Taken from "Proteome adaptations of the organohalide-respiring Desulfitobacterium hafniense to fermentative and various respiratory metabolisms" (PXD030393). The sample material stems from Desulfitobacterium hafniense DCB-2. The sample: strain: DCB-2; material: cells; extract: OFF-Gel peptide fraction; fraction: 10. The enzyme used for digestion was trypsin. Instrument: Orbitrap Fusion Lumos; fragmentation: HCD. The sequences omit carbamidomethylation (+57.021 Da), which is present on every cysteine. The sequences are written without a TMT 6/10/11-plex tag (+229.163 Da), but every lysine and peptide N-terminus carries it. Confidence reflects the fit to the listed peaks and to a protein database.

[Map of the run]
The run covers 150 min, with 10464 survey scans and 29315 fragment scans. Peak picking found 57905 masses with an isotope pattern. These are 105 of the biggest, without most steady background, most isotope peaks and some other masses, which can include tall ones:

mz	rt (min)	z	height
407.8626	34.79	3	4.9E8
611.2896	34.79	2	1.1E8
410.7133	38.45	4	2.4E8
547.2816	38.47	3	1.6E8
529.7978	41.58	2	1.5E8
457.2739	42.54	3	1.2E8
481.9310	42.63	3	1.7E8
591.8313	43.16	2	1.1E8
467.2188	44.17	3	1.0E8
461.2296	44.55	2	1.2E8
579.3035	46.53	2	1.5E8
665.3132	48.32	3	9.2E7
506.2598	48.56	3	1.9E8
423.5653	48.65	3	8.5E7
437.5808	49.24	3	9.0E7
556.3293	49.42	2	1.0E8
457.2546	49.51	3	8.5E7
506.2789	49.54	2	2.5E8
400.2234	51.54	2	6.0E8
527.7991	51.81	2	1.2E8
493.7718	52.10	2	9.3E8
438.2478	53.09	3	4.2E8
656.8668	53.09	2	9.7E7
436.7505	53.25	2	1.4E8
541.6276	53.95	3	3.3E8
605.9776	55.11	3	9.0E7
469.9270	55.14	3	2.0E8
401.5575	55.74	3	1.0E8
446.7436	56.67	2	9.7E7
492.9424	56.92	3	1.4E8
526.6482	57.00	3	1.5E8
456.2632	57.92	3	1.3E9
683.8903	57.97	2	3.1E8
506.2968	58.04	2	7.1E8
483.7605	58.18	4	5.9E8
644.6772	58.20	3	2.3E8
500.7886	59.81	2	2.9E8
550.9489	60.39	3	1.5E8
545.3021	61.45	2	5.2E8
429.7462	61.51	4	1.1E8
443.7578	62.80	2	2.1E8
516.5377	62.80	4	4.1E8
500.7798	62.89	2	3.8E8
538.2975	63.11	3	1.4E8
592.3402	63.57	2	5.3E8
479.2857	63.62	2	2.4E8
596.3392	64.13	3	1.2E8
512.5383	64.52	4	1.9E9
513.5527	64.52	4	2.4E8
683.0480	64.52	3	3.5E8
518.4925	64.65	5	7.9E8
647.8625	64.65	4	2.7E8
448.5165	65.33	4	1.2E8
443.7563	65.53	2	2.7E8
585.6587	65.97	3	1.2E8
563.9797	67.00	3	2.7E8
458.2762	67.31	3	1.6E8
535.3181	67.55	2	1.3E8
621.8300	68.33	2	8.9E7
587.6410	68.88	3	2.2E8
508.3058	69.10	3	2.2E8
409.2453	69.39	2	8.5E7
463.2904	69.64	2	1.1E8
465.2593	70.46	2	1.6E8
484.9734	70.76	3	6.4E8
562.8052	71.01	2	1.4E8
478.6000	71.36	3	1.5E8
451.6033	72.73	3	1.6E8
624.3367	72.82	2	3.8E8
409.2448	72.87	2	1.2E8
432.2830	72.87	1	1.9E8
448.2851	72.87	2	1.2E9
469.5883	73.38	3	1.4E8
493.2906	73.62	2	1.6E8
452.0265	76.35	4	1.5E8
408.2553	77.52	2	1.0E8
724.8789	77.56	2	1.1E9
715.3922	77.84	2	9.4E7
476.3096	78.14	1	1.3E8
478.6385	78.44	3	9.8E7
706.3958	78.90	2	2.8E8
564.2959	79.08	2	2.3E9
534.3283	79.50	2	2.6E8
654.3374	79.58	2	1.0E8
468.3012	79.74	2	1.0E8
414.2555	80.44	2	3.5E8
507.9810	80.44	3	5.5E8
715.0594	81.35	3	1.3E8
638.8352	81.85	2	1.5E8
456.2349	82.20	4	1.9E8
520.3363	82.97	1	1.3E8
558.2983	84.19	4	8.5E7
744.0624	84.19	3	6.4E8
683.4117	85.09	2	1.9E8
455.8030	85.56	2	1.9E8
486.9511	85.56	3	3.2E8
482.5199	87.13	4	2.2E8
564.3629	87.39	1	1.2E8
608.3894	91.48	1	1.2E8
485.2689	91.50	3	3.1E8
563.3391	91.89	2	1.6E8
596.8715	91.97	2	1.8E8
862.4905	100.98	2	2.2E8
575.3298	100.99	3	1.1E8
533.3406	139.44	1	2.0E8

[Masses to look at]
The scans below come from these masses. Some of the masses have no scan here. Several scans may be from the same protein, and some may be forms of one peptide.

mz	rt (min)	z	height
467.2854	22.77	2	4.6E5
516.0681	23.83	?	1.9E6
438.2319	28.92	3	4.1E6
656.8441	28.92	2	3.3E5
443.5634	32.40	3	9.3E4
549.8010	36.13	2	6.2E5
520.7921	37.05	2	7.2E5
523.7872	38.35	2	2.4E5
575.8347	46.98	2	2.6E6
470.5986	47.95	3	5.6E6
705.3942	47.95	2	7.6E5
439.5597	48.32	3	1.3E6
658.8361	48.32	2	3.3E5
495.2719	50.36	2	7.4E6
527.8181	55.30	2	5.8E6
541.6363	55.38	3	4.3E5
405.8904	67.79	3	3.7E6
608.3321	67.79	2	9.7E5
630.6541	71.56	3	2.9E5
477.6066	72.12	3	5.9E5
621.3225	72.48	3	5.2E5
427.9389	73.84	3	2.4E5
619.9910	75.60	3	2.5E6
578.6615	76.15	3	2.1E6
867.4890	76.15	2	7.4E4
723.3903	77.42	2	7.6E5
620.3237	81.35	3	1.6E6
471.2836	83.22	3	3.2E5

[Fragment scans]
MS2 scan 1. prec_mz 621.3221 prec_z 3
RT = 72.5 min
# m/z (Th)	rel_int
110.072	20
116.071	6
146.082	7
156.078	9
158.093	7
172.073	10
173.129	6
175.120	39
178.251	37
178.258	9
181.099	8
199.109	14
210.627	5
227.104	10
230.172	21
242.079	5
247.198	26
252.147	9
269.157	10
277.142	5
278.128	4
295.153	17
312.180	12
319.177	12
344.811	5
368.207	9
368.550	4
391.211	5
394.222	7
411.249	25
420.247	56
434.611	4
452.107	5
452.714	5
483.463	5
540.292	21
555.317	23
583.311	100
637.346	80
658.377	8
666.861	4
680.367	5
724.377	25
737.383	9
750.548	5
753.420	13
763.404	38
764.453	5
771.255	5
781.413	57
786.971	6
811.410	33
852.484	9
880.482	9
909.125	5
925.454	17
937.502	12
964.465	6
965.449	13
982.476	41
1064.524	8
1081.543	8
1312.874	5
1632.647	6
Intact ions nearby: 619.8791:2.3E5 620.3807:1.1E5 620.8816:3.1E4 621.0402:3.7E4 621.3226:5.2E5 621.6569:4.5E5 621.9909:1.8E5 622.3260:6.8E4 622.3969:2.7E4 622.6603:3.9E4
Fragment ions:
175.120	y1 +R
312.180	y2 +H
411.249	y3 +V
540.292	y4 +E
637.346	y5 +P
319.177	y5(2+)
724.377	y6 +S
811.410	y7 +S
925.454	y8 +N
982.476	y9 +G
1081.543	y10 +V
420.247	b1 +W(+3.99)
583.311	b2 +Y
680.367	b3 +P
781.413	b4 +T
880.482	b5 +V
937.502	b6 +G
158.093	y1-NH3
295.153	y2-NH3
394.222	y3-NH3
964.465	y9-H2O
965.449	y9-NH3
1064.524	y10-NH3
763.404	b4-H2O
555.317	a2
753.420	a4
852.484	a5
172.073	internal GN
181.099	internal PT-H2O
199.109	internal PT
227.104	internal PE
110.072	imm(H)
230.172	cleaved tag
Proposed peptide: W(+3.99)YPTVGNSSPEVHR
Certainty: highly likely
Also possible: none

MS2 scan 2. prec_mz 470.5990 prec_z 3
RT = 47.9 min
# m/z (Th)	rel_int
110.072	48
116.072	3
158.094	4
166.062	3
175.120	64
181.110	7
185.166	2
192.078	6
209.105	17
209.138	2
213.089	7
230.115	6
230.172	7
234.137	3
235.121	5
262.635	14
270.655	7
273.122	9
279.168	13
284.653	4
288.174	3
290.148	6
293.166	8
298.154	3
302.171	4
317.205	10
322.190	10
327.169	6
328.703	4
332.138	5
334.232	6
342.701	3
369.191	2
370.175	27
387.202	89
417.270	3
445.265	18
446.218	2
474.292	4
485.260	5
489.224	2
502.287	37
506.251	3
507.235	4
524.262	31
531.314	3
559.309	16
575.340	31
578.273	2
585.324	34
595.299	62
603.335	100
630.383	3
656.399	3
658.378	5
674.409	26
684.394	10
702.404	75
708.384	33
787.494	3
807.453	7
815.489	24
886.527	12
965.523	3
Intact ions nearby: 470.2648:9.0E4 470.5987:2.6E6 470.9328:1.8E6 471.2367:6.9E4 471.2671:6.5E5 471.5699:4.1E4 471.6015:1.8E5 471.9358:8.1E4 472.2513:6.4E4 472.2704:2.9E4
Fragment ions:
175.120	y1 +R
290.148	y2 +D
387.202	y3 +P
524.262	y4 +H
262.635	y4(2+)
595.299	y5 +A
298.154	y5(2+)
708.384	y6 +I
807.453	y7 +V
965.523	y9 +GT
317.205	b1 +S
445.265	b2 +Q
502.287	b3 +G
603.335	b4 +T
702.404	b5 +V
815.489	b6 +I
886.527	b7 +A
158.094	y1-NH3
273.122	y2-NH3
369.191	y3-H2O
370.175	y3-NH3
506.251	y4-H2O
507.235	y4-NH3
578.273	y5-NH3
485.260	b3-NH3
585.324	b4-H2O
684.394	b5-H2O
417.270	a2
474.292	a3
575.340	a4
674.409	a5
787.494	a6
181.110	internal AH-CO
209.105	internal AH
213.089	internal PD
235.121	internal HP
322.190	internal IAH
110.072	imm(H)
230.172	cleaved tag
Proposed peptide: SQGTVIAHPDR
Certainty: almost certain
Also possible: none

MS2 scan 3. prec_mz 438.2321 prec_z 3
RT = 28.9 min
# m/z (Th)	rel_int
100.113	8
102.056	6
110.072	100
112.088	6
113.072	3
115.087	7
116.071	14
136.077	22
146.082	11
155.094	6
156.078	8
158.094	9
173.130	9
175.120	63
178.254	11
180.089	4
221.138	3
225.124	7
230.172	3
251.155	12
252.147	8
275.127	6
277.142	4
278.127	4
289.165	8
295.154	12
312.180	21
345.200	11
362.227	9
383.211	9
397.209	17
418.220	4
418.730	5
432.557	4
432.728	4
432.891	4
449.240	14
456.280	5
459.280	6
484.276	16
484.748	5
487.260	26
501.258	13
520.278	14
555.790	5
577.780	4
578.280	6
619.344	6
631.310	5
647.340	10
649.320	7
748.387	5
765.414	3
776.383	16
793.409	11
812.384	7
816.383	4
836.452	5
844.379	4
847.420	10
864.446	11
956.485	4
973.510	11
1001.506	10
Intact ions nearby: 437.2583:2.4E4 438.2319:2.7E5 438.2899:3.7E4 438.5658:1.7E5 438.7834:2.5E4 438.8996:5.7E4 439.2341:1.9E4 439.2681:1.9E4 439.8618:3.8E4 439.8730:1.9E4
Fragment ions:
175.120	y1 +R
312.180	y2 +H
449.240	y3 +H
225.124	y3(2+)
520.278	y4 +A
649.320	y5 +E
812.384	y6 +Y
484.748	y7(2+) +R
345.200	b1 +D
251.155	b2(2+) +R
793.409	b4 +YE
397.209	b4(2+)
864.446	b5 +A
432.728	b5(2+)
1001.506	b6 +H
501.258	b6(2+)
158.094	y1-NH3
295.154	y2-NH3
631.310	y5-H2O
484.276	b2-NH3
647.340	b3-NH3
776.383	b4-NH3
847.420	b5-NH3
765.414	a4
836.452	a5
973.510	a6
432.557	p-NH3(3+)
275.127	internal HH
102.056	imm(E)
110.072	imm(H)
112.088	imm(R-NH3)
136.077	imm(Y)
230.172	cleaved tag
432.891	p-NH3(3+)+i
Proposed peptide: DRYEAHHR
Certainty: almost certain
Also possible: none

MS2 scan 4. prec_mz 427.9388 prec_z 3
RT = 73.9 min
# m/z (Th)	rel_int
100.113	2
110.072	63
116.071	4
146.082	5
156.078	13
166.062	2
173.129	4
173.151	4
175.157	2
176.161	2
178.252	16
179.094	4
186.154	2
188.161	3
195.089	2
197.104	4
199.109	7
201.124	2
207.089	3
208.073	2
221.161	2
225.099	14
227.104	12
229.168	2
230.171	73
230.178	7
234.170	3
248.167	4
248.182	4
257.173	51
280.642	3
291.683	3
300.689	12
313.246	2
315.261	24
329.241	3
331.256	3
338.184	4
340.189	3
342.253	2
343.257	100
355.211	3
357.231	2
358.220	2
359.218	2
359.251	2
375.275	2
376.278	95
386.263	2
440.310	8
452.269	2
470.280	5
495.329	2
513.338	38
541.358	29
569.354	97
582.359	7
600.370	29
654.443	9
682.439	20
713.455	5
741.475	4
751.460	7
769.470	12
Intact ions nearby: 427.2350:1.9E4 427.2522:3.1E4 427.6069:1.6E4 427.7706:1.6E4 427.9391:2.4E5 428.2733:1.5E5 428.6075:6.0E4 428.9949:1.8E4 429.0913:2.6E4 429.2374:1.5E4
Fragment ions:
376.278	y1 +K
513.338	y2 +H
257.173	y2(2+)
600.370	y3 +S
300.689	y3(2+)
713.455	y4 +L
357.231	y4(2+)
470.280	y6(2+) +PE
343.257	b1 +L
440.310	b2 +P
569.354	b3 +E
682.439	b4 +L
769.470	b5 +S
359.251	y1-NH3
495.329	y2-H2O
582.359	y3-H2O
291.683	y3-H2O(2+)
751.460	b5-H2O
315.261	a1
541.358	a3
654.443	a4
741.475	a5
173.129	internal LS-CO
197.104	internal SH-CO
199.109	internal PE-CO
201.124	internal LS
207.089	internal SH-H2O
225.099	internal SH
227.104	internal PE
338.184	internal LSH
340.189	internal PEL
110.072	imm(H)
230.171	cleaved tag
Proposed peptide: LPELSHK
Certainty: almost certain
Also possible: none

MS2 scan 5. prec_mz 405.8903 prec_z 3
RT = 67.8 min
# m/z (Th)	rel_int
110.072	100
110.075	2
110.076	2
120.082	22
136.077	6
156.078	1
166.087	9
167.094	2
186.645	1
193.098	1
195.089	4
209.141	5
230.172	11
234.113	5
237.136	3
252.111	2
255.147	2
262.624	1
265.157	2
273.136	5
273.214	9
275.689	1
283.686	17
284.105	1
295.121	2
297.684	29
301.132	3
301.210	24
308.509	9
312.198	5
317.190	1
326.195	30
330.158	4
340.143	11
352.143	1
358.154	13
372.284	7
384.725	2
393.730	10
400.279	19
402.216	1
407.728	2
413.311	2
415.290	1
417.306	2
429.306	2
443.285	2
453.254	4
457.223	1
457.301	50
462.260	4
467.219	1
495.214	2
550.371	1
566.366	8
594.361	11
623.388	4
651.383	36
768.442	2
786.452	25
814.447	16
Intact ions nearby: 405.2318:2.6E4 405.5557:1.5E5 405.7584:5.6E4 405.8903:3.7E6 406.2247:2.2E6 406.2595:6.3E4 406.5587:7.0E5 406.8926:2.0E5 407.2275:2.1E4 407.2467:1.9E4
Fragment ions:
166.087	y1 +F
265.157	y2 +V
402.216	y3 +H
301.210	b1 +A
400.279	b2 +V
457.301	b3 +G
594.361	b4 +H
297.684	b4(2+)
651.383	b5 +G
326.195	b5(2+)
814.447	b6 +Y
407.728	b6(2+)
317.190	b5-H2O(2+)
273.214	a1
372.284	a2
429.306	a3
566.366	a4
623.388	a5
786.452	a6
167.094	internal GH-CO
195.089	internal GH
209.141	internal HV-CO
237.136	internal HV
252.111	internal GHG
273.136	internal YH-CO
301.132	internal YH
358.154	internal HGY
457.223	internal GYHV
495.214	internal HGYH
110.072	imm(H)
120.082	imm(F)
136.077	imm(Y)
230.172	cleaved tag
Proposed peptide: AVGHGYHVF
Certainty: almost certain
Also possible: none

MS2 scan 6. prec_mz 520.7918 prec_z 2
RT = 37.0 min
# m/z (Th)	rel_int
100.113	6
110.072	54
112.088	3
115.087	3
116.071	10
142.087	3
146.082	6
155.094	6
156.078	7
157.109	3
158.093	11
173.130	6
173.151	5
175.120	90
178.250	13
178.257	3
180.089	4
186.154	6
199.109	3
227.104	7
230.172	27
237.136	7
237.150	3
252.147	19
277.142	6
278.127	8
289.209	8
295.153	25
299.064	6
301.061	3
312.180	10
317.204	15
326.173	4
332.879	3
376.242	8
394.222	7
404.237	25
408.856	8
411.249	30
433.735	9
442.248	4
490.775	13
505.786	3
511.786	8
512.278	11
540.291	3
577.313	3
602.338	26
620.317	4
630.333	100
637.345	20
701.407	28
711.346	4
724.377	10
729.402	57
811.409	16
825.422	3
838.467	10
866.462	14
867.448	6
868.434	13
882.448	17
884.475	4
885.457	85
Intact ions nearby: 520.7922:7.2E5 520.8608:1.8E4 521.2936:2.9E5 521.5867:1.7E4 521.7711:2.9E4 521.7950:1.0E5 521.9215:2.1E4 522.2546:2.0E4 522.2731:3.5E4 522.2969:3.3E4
Relative to scan 1, the neutral mass is about 821.38 Da lighter. Recurring here: that scan's y1, y2, y3, y4, y5 and y6.
Fragment ions:
175.120	y1 +R
312.180	y2 +H
411.249	y3 +V
540.291	y4 +E
637.345	y5 +P
724.377	y6 +S
317.204	b1 +S
404.237	b2 +S
630.333	b4 +PE
729.402	b5 +V
866.462	b6 +H
433.735	b6(2+)
157.109	y1-H2O
158.093	y1-NH3
295.153	y2-NH3
394.222	y3-NH3
620.317	y5-NH3
289.209	a1
376.242	a2
602.338	a4
701.407	a5
838.467	a6
511.786	p-H2O(2+)
512.278	p-NH3(2+)
199.109	internal PE-CO
227.104	internal PE
237.136	internal VH
326.173	internal PEV
110.072	imm(H)
112.088	imm(R-NH3)
230.172	cleaved tag
Proposed peptide: SSPEVHR
Certainty: almost certain
Also possible: none

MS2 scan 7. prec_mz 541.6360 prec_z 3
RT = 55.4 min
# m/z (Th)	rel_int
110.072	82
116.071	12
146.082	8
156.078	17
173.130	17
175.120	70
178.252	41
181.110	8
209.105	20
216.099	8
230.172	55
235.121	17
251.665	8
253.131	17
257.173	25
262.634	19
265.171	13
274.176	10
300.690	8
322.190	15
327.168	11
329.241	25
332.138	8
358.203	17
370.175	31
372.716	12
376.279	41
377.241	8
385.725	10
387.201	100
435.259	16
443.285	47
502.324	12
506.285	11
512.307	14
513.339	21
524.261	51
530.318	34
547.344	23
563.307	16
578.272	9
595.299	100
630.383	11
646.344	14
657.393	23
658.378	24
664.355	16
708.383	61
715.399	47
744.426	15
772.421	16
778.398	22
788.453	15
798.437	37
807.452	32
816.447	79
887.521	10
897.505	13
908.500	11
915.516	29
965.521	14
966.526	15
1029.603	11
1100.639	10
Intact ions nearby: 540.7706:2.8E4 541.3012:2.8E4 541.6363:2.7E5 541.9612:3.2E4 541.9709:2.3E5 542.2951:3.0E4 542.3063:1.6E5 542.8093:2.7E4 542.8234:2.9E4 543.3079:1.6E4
Relative to scan 2, the neutral mass is about 213.11 Da heavier. Recurring here: that scan's y1, y3, y4, y4(2+), y5, y6, y7 and y9. Shifted by that mass: that scan's b1 to 530.318 (b3 here), b2 to 658.378 (b4 here), b3 to 715.399 (b5 here), b4 to 816.447 (b6 here), b5 to 915.516 (b7 here).
Fragment ions:
175.120	y1 +R
387.201	y3 +PD
524.261	y4 +H
262.634	y4(2+)
595.299	y5 +A
708.383	y6 +I
807.452	y7 +V
908.500	y8 +T
965.521	y9 +G
329.241	b1 +V
443.285	b2 +N
530.318	b3 +S
658.378	b4 +Q
715.399	b5 +G
816.447	b6 +T
915.516	b7 +V
370.175	y3-NH3
578.272	y5-NH3
512.307	b3-H2O
798.437	b6-H2O
897.505	b7-H2O
502.324	a3
630.383	a4
788.453	a6
887.521	a7
181.110	internal AH-CO
209.105	internal AH
216.099	internal SQ
235.121	internal HP
322.190	internal IAH
110.072	imm(H)
230.172	cleaved tag
966.526	y9+i
Proposed peptide: VNSQGTVIAHPDR
Certainty: almost certain
Also possible: none

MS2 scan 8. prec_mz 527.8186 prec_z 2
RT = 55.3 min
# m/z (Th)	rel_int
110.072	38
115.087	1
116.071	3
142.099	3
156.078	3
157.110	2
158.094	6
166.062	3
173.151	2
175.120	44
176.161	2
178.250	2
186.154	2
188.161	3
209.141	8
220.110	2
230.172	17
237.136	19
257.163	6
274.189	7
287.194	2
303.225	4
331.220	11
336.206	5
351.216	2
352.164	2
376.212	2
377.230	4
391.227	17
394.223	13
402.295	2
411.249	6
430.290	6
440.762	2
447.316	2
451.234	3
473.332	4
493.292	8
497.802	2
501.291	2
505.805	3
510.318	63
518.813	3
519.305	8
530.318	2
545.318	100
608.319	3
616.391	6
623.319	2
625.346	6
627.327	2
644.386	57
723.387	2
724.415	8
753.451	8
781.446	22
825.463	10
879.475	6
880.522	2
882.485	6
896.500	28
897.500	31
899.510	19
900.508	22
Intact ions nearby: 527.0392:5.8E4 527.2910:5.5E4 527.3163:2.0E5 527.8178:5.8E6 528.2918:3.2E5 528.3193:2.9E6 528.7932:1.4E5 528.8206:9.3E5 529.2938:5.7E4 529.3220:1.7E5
Fragment ions:
175.120	y1 +R
274.189	y2 +V
411.249	y3 +H
510.318	y4 +V
625.346	y5 +D
724.415	y6 +V
331.220	b1 +T
430.290	b2 +V
545.318	b3 +D
644.386	b4 +V
781.446	b5 +H
391.227	b5(2+)
880.522	b6 +V
440.762	b6(2+)
157.110	y1-H2O
158.094	y1-NH3
257.163	y2-NH3
394.223	y3-NH3
493.292	y4-NH3
608.319	y5-NH3
303.225	a1
402.295	a2
616.391	a4
753.451	a5
518.813	p-H2O(2+)
519.305	p-NH3(2+)
209.141	internal VH-CO
237.136	internal VH
336.206	internal VHV
352.164	internal DVH
451.234	internal VDVH
110.072	imm(H)
230.172	cleaved tag
Proposed peptide: TVDVHVR
Certainty: almost certain
Also possible: none

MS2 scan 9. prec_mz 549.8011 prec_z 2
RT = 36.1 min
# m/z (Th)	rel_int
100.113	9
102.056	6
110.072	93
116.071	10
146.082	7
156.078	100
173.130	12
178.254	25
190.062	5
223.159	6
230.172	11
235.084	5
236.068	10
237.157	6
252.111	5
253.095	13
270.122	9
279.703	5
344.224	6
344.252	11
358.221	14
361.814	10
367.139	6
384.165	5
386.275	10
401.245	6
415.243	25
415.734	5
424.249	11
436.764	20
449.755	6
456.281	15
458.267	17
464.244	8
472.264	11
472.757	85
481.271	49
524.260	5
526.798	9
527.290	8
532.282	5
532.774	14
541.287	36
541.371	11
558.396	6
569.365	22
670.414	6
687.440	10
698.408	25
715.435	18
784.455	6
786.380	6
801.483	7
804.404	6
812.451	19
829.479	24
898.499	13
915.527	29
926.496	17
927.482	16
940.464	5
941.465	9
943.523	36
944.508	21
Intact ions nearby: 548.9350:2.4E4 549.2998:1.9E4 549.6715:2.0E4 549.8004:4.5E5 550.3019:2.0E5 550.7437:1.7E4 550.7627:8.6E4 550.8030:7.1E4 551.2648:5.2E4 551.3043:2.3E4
Fragment ions:
156.078	y1 +H
270.122	y2 +N
384.165	y3 +N
386.275	b1 +R
715.435	b4 +SLE
358.221	b4(2+)
829.479	b5 +N
415.243	b5(2+)
943.523	b6 +N
472.264	b6(2+)
252.111	y2-H2O
253.095	y2-NH3
367.139	y3-NH3
456.281	b2-NH3
569.365	b3-NH3
698.408	b4-NH3
812.451	b5-NH3
926.496	b6-NH3
558.396	a3
687.440	a4
801.483	a5
915.527	a6
541.287	p-NH3(2+)
102.056	imm(E)
110.072	imm(H)
230.172	cleaved tag
Proposed peptide: RSLENNH
Certainty: highly likely
Also possible: none

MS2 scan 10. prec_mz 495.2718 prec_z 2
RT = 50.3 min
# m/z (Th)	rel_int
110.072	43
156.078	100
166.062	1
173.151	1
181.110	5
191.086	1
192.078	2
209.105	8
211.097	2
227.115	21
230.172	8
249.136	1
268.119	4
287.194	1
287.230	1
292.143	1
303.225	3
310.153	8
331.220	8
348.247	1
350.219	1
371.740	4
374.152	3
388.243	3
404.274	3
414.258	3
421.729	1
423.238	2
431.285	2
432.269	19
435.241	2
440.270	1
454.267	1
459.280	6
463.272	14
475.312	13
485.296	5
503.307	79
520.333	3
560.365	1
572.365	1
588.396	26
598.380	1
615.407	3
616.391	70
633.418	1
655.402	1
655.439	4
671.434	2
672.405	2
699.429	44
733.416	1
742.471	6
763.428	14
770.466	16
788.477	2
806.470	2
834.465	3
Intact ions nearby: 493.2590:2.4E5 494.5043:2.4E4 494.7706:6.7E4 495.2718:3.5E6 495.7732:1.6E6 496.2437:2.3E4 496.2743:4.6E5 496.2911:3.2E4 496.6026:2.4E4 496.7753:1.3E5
Fragment ions:
156.078	y1 +H
227.115	y2 +A
374.152	y3 +M(+15.99)
331.220	b1 +T
432.269	b2 +T
503.307	b3 +A
616.391	b4 +I
763.428	b5 +M(+15.99)
834.465	b6 +A
209.105	y2-H2O
310.153	y3-CH4SO
423.238	y4-CH4SO
414.258	b2-H2O
485.296	b3-H2O
598.380	b4-H2O
699.429	b5-CH4SO
770.466	b6-CH4SO
303.225	a1
404.274	a2
475.312	a3
588.396	a4
806.470	a6
463.272	p-CH4SO(2+)
110.072	imm(H)
230.172	cleaved tag
Proposed peptide: TTAIM(+15.99)AH
Certainty: almost certain
Also possible: none

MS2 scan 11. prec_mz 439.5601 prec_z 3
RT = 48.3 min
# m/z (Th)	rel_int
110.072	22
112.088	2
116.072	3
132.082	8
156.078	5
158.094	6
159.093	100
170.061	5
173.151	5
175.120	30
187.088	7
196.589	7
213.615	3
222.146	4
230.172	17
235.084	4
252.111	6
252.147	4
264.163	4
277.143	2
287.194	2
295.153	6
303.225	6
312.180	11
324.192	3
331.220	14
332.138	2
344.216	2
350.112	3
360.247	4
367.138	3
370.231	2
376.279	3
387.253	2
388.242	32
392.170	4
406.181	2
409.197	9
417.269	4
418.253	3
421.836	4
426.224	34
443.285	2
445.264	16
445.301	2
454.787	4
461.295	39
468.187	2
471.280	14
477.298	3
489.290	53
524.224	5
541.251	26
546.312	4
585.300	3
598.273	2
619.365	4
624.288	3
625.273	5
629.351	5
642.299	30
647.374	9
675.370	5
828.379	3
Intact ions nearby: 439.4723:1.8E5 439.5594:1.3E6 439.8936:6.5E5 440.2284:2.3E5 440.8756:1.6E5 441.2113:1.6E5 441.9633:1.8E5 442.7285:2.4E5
Fragment ions:
175.120	y1 +R
312.180	y2 +H
426.224	y3 +N
213.615	y3(2+)
541.251	y4 +D
642.299	y5 +T
828.379	y6 +W
331.220	b1 +T
388.242	b2 +G
489.290	b3 +T
675.370	b4 +W
158.094	y1-NH3
295.153	y2-NH3
409.197	y3-NH3
524.224	y4-NH3
624.288	y5-H2O
625.273	y5-NH3
406.181	y6-NH3(2+)
370.231	b2-H2O
471.280	b3-H2O
303.225	a1
360.247	a2
461.295	a3
647.374	a4
252.111	internal NH
367.138	internal DNH
468.187	internal TDNH
110.072	imm(H)
112.088	imm(R-NH3)
159.093	imm(W)
230.172	cleaved tag
Proposed peptide: TGTWTDNHR
Certainty: almost certain
Also possible: none

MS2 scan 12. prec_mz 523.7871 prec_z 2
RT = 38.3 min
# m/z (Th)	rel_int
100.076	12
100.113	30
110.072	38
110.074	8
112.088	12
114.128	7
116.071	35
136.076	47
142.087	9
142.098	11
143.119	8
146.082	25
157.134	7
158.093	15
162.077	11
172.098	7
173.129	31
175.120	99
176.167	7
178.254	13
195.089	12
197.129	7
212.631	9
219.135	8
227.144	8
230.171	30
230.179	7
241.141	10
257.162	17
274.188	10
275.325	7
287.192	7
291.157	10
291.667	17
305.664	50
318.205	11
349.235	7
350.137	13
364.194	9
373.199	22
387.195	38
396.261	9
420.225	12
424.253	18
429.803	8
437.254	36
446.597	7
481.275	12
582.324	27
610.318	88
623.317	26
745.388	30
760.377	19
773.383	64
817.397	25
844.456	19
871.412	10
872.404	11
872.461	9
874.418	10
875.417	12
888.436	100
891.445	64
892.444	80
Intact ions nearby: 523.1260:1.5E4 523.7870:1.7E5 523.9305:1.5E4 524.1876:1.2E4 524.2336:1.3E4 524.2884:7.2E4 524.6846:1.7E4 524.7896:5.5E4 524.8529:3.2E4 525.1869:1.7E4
Fragment ions:
175.120	y1 +R
274.188	y2 +V
437.254	y3 +Y
623.317	y5 +GE
760.377	y6 +H
287.192	b1 +G
424.253	b2 +H
481.275	b3 +G
610.318	b4 +E
305.664	b4(2+)
773.383	b5 +Y
387.195	b5(2+)
158.093	y1-NH3
257.162	y2-NH3
420.225	y3-NH3
396.261	a2
582.324	a4
745.388	a5
195.089	internal HG
350.137	internal GEY
110.072	imm(H)
112.088	imm(R-NH3)
136.076	imm(Y)
230.171	cleaved tag
Proposed peptide: GHGEYVR
Certainty: almost certain
Also possible: none

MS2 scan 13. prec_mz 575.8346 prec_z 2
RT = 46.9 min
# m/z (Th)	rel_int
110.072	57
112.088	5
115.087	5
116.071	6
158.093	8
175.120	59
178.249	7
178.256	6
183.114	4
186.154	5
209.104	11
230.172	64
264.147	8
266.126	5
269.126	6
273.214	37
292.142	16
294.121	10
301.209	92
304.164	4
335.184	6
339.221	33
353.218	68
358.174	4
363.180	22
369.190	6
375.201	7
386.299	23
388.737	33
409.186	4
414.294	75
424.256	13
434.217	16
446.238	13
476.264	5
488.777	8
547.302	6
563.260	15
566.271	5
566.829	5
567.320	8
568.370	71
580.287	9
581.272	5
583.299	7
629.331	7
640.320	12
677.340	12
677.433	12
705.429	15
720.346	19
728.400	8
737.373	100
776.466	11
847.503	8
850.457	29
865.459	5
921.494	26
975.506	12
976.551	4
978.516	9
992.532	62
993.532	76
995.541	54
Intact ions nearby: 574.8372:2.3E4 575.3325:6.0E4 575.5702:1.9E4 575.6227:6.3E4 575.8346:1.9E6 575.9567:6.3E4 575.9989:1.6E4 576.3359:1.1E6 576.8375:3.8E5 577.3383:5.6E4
Fragment ions:
175.120	y1 +R
304.164	y2 +E
375.201	y3 +A
446.238	y4 +A
583.299	y5 +H
640.320	y6 +G
737.373	y7 +P
369.190	y7(2+)
850.457	y8 +L
301.209	b1 +A
414.294	b2 +L
568.370	b4 +PG
705.429	b5 +H
353.218	b5(2+)
776.466	b6 +A
388.737	b6(2+)
847.503	b7 +A
424.256	b7(2+)
976.551	b8 +E
488.777	b8(2+)
158.093	y1-NH3
358.174	y3-NH3
566.271	y5-NH3
720.346	y7-NH3
273.214	a1
386.299	a2
677.433	a5
566.829	p-H2O(2+)
567.320	p-NH3(2+)
209.104	internal HA
266.126	internal GHA
292.142	internal PGH
363.180	internal PGHA
409.186	internal HAAE
434.217	internal PGHAA
563.260	internal PGHAAE
110.072	imm(H)
112.088	imm(R-NH3)
230.172	cleaved tag
Proposed peptide: ALPGHAAER
Certainty: almost certain
Also possible: none

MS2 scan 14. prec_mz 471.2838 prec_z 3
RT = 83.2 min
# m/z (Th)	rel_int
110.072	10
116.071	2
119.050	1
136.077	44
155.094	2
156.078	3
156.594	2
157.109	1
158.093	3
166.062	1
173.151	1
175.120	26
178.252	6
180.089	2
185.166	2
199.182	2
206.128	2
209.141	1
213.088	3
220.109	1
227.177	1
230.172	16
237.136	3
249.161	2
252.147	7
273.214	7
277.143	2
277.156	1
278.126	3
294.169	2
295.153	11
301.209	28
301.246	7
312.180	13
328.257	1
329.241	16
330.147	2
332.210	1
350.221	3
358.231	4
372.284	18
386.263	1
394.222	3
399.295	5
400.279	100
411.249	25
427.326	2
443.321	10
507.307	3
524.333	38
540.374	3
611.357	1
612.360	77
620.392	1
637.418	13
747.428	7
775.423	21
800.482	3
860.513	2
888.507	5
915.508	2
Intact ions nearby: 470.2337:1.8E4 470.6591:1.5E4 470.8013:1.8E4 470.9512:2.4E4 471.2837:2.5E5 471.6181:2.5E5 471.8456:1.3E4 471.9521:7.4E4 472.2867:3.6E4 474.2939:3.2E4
Fragment ions:
175.120	y1 +R
312.180	y2 +H
156.594	y2(2+)
411.249	y3 +V
206.128	y3(2+)
524.333	y4 +L
637.418	y5 +L
800.482	y6 +Y
915.508	y7 +D
329.241	b1 +V
400.279	b2 +A
612.360	b4 +PD
775.423	b5 +Y
888.507	b6 +L
157.109	y1-H2O
158.093	y1-NH3
294.169	y2-H2O
295.153	y2-NH3
394.222	y3-NH3
507.307	y4-NH3
620.392	y5-NH3
301.246	a1
372.284	a2
747.428	a5
860.513	a6
199.182	internal LL-CO
209.141	internal VH-CO
213.088	internal PD
227.177	internal LL
237.136	internal VH
249.161	internal YL-CO
277.156	internal YL
350.221	internal LVH
110.072	imm(H)
136.077	imm(Y)
230.172	cleaved tag
Proposed peptide: VAPDYLLVHR
Certainty: almost certain
Also possible: none

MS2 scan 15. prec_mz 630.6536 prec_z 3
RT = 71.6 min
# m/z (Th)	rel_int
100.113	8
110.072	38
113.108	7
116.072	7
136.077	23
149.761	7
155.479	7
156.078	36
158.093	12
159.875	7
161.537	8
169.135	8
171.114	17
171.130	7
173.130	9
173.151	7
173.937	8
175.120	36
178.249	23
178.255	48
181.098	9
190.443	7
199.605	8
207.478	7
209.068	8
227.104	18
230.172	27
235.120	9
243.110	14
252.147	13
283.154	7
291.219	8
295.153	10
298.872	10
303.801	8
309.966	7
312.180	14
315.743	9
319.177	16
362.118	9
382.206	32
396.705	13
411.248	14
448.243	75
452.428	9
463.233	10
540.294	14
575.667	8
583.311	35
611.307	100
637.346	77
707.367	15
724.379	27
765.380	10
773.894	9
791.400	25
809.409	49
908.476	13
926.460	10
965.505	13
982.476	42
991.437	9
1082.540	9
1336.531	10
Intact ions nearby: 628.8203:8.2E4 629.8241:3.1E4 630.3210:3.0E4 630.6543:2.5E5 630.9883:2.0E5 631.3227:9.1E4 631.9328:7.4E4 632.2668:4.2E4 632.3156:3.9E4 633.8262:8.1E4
Against scan 1, this peptide measures about 27.99 Da heavier. The peaks in common include that scan's y1, y2, y3, y4, y5, y5(2+), y6 and y9. Moved by the same mass: that scan's b1 to 448.243, b2 to 611.307, b4 to 809.409, b5 to 908.476, b6 to 965.505.
Fragment ions:
175.120	y1 +R
312.180	y2 +H
411.248	y3 +V
540.294	y4 +E
637.346	y5 +P
319.177	y5(2+)
724.379	y6 +S
463.233	y8(2+) +NS
982.476	y9 +G
448.243	b1 +W(+31.99)
611.307	b2 +Y
809.409	b4 +PT
908.476	b5 +V
965.505	b6 +G
158.093	y1-NH3
295.153	y2-NH3
791.400	b4-H2O
583.311	a2
227.104	internal PE
110.072	imm(H)
136.077	imm(Y)
230.172	cleaved tag
Proposed peptide: W(+31.99)YPTVGNSSPEVHR
Certainty: highly likely
Also possible: none

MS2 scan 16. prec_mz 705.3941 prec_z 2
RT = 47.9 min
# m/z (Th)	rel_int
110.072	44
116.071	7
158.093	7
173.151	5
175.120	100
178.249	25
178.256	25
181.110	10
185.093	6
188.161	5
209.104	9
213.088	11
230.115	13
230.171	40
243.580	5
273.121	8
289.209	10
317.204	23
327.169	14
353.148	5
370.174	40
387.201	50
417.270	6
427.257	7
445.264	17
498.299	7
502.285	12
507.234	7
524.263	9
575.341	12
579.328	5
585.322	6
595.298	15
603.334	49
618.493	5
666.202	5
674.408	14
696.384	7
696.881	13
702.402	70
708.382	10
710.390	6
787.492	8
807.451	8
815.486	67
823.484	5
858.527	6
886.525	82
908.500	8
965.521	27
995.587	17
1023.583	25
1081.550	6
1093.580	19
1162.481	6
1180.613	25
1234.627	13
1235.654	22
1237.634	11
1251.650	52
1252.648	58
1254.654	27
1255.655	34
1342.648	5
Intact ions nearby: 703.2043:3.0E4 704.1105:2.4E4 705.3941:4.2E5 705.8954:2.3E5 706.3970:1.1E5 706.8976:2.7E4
Same neutral mass as scan 2, at another charge and at about the same time. Shared peaks include that scan's b7, y1, y3, y4, y5, y6, y7 and y9.
Fragment ions:
175.120	y1 +R
387.201	y3 +PD
524.263	y4 +H
595.298	y5 +A
708.382	y6 +I
807.451	y7 +V
908.500	y8 +T
965.521	y9 +G
1093.580	y10 +Q
317.204	b1 +S
445.264	b2 +Q
502.285	b3 +G
603.334	b4 +T
702.402	b5 +V
815.486	b6 +I
886.525	b7 +A
1023.583	b8 +H
1235.654	b10 +PD
158.093	y1-NH3
273.121	y2-NH3
370.174	y3-NH3
507.234	y4-NH3
427.257	b2-H2O
585.322	b4-H2O
289.209	a1
417.270	a2
575.341	a4
674.408	a5
787.492	a6
858.527	a7
995.587	a8
696.384	p-H2O(2+)
696.881	p-NH3(2+)
181.110	internal AH-CO
185.093	internal PD-CO
209.104	internal AH
213.088	internal PD
110.072	imm(H)
230.171	cleaved tag
Proposed peptide: SQGTVIAHPDR
Certainty: almost certain
Also possible: none

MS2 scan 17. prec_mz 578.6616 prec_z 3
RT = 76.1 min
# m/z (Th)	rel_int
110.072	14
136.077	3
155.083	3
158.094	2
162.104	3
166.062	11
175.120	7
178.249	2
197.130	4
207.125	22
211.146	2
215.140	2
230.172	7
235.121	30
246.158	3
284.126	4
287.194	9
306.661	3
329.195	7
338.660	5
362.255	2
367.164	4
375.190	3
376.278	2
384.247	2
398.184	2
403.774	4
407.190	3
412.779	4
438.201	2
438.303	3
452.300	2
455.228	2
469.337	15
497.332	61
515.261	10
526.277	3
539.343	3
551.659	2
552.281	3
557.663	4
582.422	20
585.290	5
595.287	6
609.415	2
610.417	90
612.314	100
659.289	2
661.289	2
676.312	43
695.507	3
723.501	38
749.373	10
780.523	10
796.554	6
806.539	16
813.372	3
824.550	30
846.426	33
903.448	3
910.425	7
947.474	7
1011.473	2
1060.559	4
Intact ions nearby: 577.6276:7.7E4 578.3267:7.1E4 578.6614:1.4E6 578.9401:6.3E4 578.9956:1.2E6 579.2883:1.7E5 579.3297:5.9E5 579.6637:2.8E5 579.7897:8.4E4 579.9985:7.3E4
Fragment ions:
175.120	y1 +R
246.158	y2 +A
676.312	y6
338.660	y6(2+)
813.372	y7 +H
407.190	y7(2+)
910.425	y8 +P
1011.473	y9 +T
287.194	b1 +G
384.247	b2 +P
497.332	b3 +L
610.417	b4 +I
723.501	b5 +L
824.550	b6 +T
158.094	y1-NH3
329.195	y3-CH4SO
515.261	y5-CH4SO
612.314	y6-CH4SO
659.289	y6-NH3
306.661	y6-CH4SO(2+)
749.373	y7-CH4SO
375.190	y7-CH4SO(2+)
398.184	y7-H2O(2+)
846.426	y8-CH4SO
947.474	y9-CH4SO
1060.559	y10-CH4SO
806.539	b6-H2O
469.337	a3
582.422	a4
695.507	a5
796.554	a6
155.083	internal PG
197.130	internal LT-H2O
207.125	internal PH-CO
211.146	internal PL
215.140	internal LT
235.121	internal PH
284.126	internal PGE
110.072	imm(H)
230.172	cleaved tag
Proposed peptide: GPLILTPHPGEM(+15.99)AR
Certainty: almost certain
Also possible: none

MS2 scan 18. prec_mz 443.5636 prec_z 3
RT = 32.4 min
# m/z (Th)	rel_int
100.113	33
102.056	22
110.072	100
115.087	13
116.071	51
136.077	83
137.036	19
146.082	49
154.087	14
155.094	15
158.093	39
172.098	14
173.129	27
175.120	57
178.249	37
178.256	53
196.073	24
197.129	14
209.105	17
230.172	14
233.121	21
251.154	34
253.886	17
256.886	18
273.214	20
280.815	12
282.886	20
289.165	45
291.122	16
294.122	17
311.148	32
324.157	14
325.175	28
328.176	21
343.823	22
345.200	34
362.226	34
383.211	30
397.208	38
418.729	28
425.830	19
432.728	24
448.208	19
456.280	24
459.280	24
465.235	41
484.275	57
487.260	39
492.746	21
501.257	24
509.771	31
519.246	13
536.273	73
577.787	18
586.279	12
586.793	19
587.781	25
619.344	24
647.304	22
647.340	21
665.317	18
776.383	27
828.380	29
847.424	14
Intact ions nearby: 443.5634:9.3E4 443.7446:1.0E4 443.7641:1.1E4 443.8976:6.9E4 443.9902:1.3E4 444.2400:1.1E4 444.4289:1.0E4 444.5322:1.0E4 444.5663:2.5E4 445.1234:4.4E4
Against scan 3, the neutral mass is about 15.99 Da heavier. Shared peaks include that scan's b1, b2(2+), b4(2+), b5(2+), b6(2+) and y1. Shifted by that mass, divided by the ion's charge: scan 3's y2 to 328.176, y3 to 465.235, y3(2+) to 233.121, y4 to 536.273, y5 to 665.317.
Fragment ions:
175.120	y1 +R
328.176	y2 +H(+15.99)
465.235	y3 +H
233.121	y3(2+)
536.273	y4 +A
665.317	y5 +E
828.380	y6 +Y
492.746	y7(2+) +R
345.200	b1 +D
251.154	b2(2+) +R
397.208	b4(2+) +YE
432.728	b5(2+) +A
501.257	b6(2+) +H
577.787	b7(2+) +H(+15.99)
158.093	y1-NH3
311.148	y2-NH3
448.208	y3-NH3
519.246	y4-NH3
647.304	y5-H2O
324.157	y5-H2O(2+)
484.275	b2-NH3
647.340	b3-NH3
776.383	b4-NH3
847.424	b5-NH3
209.105	internal AH
291.122	internal HH(+15.99)
102.056	imm(E)
110.072	imm(H)
136.077	imm(Y)
230.172	cleaved tag
Proposed peptide: DRYEAHH(+15.99)R
Certainty: highly likely
Also possible: none

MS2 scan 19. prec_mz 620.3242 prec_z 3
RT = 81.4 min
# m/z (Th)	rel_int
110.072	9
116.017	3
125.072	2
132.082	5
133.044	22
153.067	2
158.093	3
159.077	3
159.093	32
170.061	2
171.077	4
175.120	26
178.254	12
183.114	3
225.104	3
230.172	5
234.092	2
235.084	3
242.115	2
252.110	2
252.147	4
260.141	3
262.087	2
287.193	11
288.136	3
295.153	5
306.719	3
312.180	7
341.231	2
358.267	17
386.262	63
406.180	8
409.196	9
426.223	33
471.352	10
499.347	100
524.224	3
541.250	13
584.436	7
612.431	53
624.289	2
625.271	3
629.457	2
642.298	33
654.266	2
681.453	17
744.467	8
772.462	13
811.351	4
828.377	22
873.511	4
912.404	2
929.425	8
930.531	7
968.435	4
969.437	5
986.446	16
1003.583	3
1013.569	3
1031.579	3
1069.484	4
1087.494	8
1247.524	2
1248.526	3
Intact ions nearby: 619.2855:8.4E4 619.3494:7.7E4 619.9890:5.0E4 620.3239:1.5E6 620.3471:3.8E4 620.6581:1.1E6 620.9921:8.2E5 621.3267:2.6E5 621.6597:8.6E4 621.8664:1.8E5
Compared with scan 11, the neutral mass is about 542.29 Da heavier. Recurring here: that scan's y1, y2, y3, y4, y5 and y6. Shifted by that mass: scan 11's b1 to 873.511 (b6 here), b2 to 930.531 (b7 here), b3 to 1031.579 (b8 here).
Fragment ions:
175.120	y1 +R
312.180	y2 +H
426.223	y3 +N
541.250	y4 +D
642.298	y5 +T
828.377	y6 +W
929.425	y7 +T
986.446	y8 +G
1087.494	y9 +T
1247.524	y10 +C
287.193	b1 +G
386.262	b2 +V
499.347	b3 +I
612.431	b4 +L
772.462	b5 +C
873.511	b6 +T
930.531	b7 +G
1031.579	b8 +T
158.093	y1-NH3
295.153	y2-NH3
409.196	y3-NH3
524.224	y4-NH3
624.289	y5-H2O
625.271	y5-NH3
811.351	y6-NH3
406.180	y6-NH3(2+)
912.404	y7-NH3
968.435	y8-H2O
1069.484	y9-H2O
1013.569	b8-H2O
358.267	a2
471.352	a3
584.436	a4
744.467	a5
1003.583	a8
159.077	internal TG
234.092	internal CT-CO
252.110	internal NH
260.141	internal TW-CO
262.087	internal CT
288.136	internal TW
110.072	imm(H)
133.044	imm(C(cam))
159.093	imm(W)
230.172	cleaved tag
1248.526	y10+i
Proposed peptide: GVILCTGTWTDNHR
Certainty: almost certain
Also possible: none

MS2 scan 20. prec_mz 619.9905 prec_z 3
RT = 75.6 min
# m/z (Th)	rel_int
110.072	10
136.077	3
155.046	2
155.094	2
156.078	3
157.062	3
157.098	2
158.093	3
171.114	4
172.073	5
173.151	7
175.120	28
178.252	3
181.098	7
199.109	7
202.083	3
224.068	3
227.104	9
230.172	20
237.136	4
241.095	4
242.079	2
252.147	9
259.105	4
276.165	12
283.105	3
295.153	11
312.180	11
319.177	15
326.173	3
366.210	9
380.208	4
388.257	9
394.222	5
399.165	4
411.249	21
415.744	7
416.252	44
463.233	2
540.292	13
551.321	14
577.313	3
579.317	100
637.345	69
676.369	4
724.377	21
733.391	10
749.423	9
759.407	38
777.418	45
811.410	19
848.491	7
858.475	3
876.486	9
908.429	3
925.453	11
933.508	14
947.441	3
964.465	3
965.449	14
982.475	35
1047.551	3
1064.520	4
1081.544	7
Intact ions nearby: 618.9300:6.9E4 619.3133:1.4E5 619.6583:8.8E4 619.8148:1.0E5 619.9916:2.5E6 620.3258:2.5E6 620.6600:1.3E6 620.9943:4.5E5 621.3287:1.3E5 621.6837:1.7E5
Against scan 1, this peptide measures about 3.99 Da lighter. Shared peaks include scan 1's y4, y5, y5(2+), y6, y7, y8, y9 and y10. Moved by the same mass: scan 1's b1 to 416.252, b2 to 579.317, b3 to 676.369, b4 to 777.418, b5 to 876.486.
Fragment ions:
175.120	y1 +R
312.180	y2 +H
411.249	y3 +V
540.292	y4 +E
637.345	y5 +P
319.177	y5(2+)
724.377	y6 +S
811.410	y7 +S
925.453	y8 +N
463.233	y8(2+)
982.475	y9 +G
1081.544	y10 +V
416.252	b1 +W
579.317	b2 +Y
676.369	b3 +P
777.418	b4 +T
876.486	b5 +V
933.508	b6 +G
1047.551	b7 +N
158.093	y1-NH3
295.153	y2-NH3
394.222	y3-NH3
908.429	y8-NH3
964.465	y9-H2O
965.449	y9-NH3
1064.520	y10-NH3
759.407	b4-H2O
858.475	b5-H2O
388.257	a1
551.321	a2
749.423	a4
848.491	a5
157.098	internal VG
171.114	internal PT-CO
172.073	internal GN
181.098	internal PT-H2O
199.109	internal PT
202.083	internal NS
227.104	internal PE
237.136	internal VH
241.095	internal GNS-H2O
259.105	internal GNS
326.173	internal PEV
110.072	imm(H)
136.077	imm(Y)
230.172	cleaved tag
Proposed peptide: WYPTVGNSSPEVHR
Certainty: almost certain
Also possible: none

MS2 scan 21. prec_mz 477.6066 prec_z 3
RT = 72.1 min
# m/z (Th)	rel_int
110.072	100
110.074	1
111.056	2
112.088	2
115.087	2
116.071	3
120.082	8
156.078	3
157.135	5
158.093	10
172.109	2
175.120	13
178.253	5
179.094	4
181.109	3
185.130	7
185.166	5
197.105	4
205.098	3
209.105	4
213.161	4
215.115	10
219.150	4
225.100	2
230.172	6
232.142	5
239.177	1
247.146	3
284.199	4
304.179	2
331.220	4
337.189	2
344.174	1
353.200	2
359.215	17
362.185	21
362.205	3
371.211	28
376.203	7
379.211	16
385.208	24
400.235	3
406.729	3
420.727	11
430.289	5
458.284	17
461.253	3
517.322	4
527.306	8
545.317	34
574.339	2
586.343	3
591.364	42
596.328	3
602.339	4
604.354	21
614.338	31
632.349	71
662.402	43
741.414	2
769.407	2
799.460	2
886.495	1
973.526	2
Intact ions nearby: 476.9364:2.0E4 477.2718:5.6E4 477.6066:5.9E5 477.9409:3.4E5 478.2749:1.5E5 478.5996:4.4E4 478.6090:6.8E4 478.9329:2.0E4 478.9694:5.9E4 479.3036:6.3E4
Fragment ions:
175.120	y1 +R
232.142	y2 +G
379.211	y3 +F
591.364	y5 +LV
662.402	y6 +A
799.460	y7 +H
400.235	y7(2+)
886.495	y8 +S
973.526	y9 +S
359.215	b1 +E
458.284	b2 +V
545.317	b3 +S
632.349	b4 +S
769.407	b5 +H
385.208	b5(2+)
420.727	b6(2+) +A
158.093	y1-NH3
215.115	y2-NH3
362.185	y3-NH3
461.253	y4-NH3
574.339	y5-NH3
527.306	b3-H2O
614.338	b4-H2O
376.203	b5-H2O(2+)
331.220	a1
430.289	a2
517.322	a3
604.354	a4
741.414	a5
157.135	internal AL-CO
181.109	internal HA-CO
185.130	internal AL
185.166	internal LV-CO
197.105	internal SH-CO
205.098	internal FG
209.105	internal HA
213.161	internal LV
219.150	internal VF-CO
225.100	internal SH
247.146	internal VF
284.199	internal ALV
110.072	imm(H)
112.088	imm(R-NH3)
120.082	imm(F)
230.172	cleaved tag
Proposed peptide: EVSSHALVFGR
Certainty: almost certain
Also possible: none

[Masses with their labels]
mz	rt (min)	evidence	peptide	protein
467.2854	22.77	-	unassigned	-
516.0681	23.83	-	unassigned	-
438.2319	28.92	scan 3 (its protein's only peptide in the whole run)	DRYEAHHR	ATPase AAA-2 domain protein (B8G1T3) (rests on one peptide)
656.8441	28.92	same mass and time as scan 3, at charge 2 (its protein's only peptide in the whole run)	DRYEAHHR	ATPase AAA-2 domain protein (B8G1T3) (rests on one peptide)
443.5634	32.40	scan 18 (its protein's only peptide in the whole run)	DRYEAHH(+15.99)R	ATPase AAA-2 domain protein (B8G1T3) (rests on one peptide)
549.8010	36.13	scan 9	RSLENNH	nnrD
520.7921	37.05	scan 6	SSPEVHR	Fumarate reductase/succinate dehydrogenase flavoprotein domain protein (B8FUC1)
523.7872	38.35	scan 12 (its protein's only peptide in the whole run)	GHGEYVR	allantoinase (B8G121) (rests on one peptide)
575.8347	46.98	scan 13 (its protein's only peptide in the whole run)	ALPGHAAER	Monogalactosyldiacylglycerol synthase (B8FVI2) (rests on one peptide)
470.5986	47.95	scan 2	SQGTVIAHPDR	Methyl-accepting chemotaxis sensory transducer (B8FWP6)
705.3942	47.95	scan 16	SQGTVIAHPDR	Methyl-accepting chemotaxis sensory transducer (B8FWP6)
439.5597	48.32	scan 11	TGTWTDNHR	Fumarate reductase/succinate dehydrogenase flavoprotein domain protein (B8FUC1)
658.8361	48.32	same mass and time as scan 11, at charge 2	TGTWTDNHR	Fumarate reductase/succinate dehydrogenase flavoprotein domain protein (B8FUC1)
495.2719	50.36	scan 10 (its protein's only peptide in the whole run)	TTAIM(+15.99)AH	CRISPR-associated HD domain protein (B8FSK9) (rests on one peptide)
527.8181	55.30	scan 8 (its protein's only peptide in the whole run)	TVDVHVR	Stage 0 sporulation protein A homolog (B8FT44) (rests on one peptide)
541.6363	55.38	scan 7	VNSQGTVIAHPDR	Methyl-accepting chemotaxis sensory transducer (B8FWP6)
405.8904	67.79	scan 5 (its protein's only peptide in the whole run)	AVGHGYHVF	Cob(I)alamin adenosyltransferase (B8FYV8) (rests on one peptide)
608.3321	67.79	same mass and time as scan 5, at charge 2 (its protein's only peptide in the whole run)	AVGHGYHVF	Cob(I)alamin adenosyltransferase (B8FYV8) (rests on one peptide)
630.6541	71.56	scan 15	W(+31.99)YPTVGNSSPEVHR	Fumarate reductase/succinate dehydrogenase flavoprotein domain protein (B8FUC1)
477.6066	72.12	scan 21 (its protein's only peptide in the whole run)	EVSSHALVFGR	murE (rests on one peptide)
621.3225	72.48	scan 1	W(+3.99)YPTVGNSSPEVHR	Fumarate reductase/succinate dehydrogenase flavoprotein domain protein (B8FUC1)
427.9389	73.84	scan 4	LPELSHK	ABC transporter related (B8FXZ1)
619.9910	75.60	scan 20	WYPTVGNSSPEVHR	Fumarate reductase/succinate dehydrogenase flavoprotein domain protein (B8FUC1)
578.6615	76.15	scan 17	GPLILTPHPGEM(+15.99)AR	nnrD
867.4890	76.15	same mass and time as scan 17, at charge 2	GPLILTPHPGEM(+15.99)AR	nnrD
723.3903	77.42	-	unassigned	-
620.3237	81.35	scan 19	GVILCTGTWTDNHR	Fumarate reductase/succinate dehydrogenase flavoprotein domain protein (B8FUC1)
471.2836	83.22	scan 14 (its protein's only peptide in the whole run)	VAPDYLLVHR	Aldehyde dehydrogenase (B8FSK4) (rests on one peptide)

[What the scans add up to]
- Scans 1, 6, 11, 15, 19 and 20: 4 peptides of Fumarate reductase/succinate dehydrogenase flavoprotein domain protein (Dhaf_2507, B8FUC1). These scans cover residues 172-185 and 264-277 of its 602 residues.
- Scans 2, 7 and 16: 2 peptides of Methyl-accepting chemotaxis sensory transducer (Dhaf_4543, B8FWP6). These scans cover residues 191-203 of its 663 residues.
- Scans 9 and 17: 2 peptides of Bifunctional NAD(P)H-hydrate repair enzyme (nnrD, B8G279). These scans cover residues 384-397 and 515-521 of its 521 residues.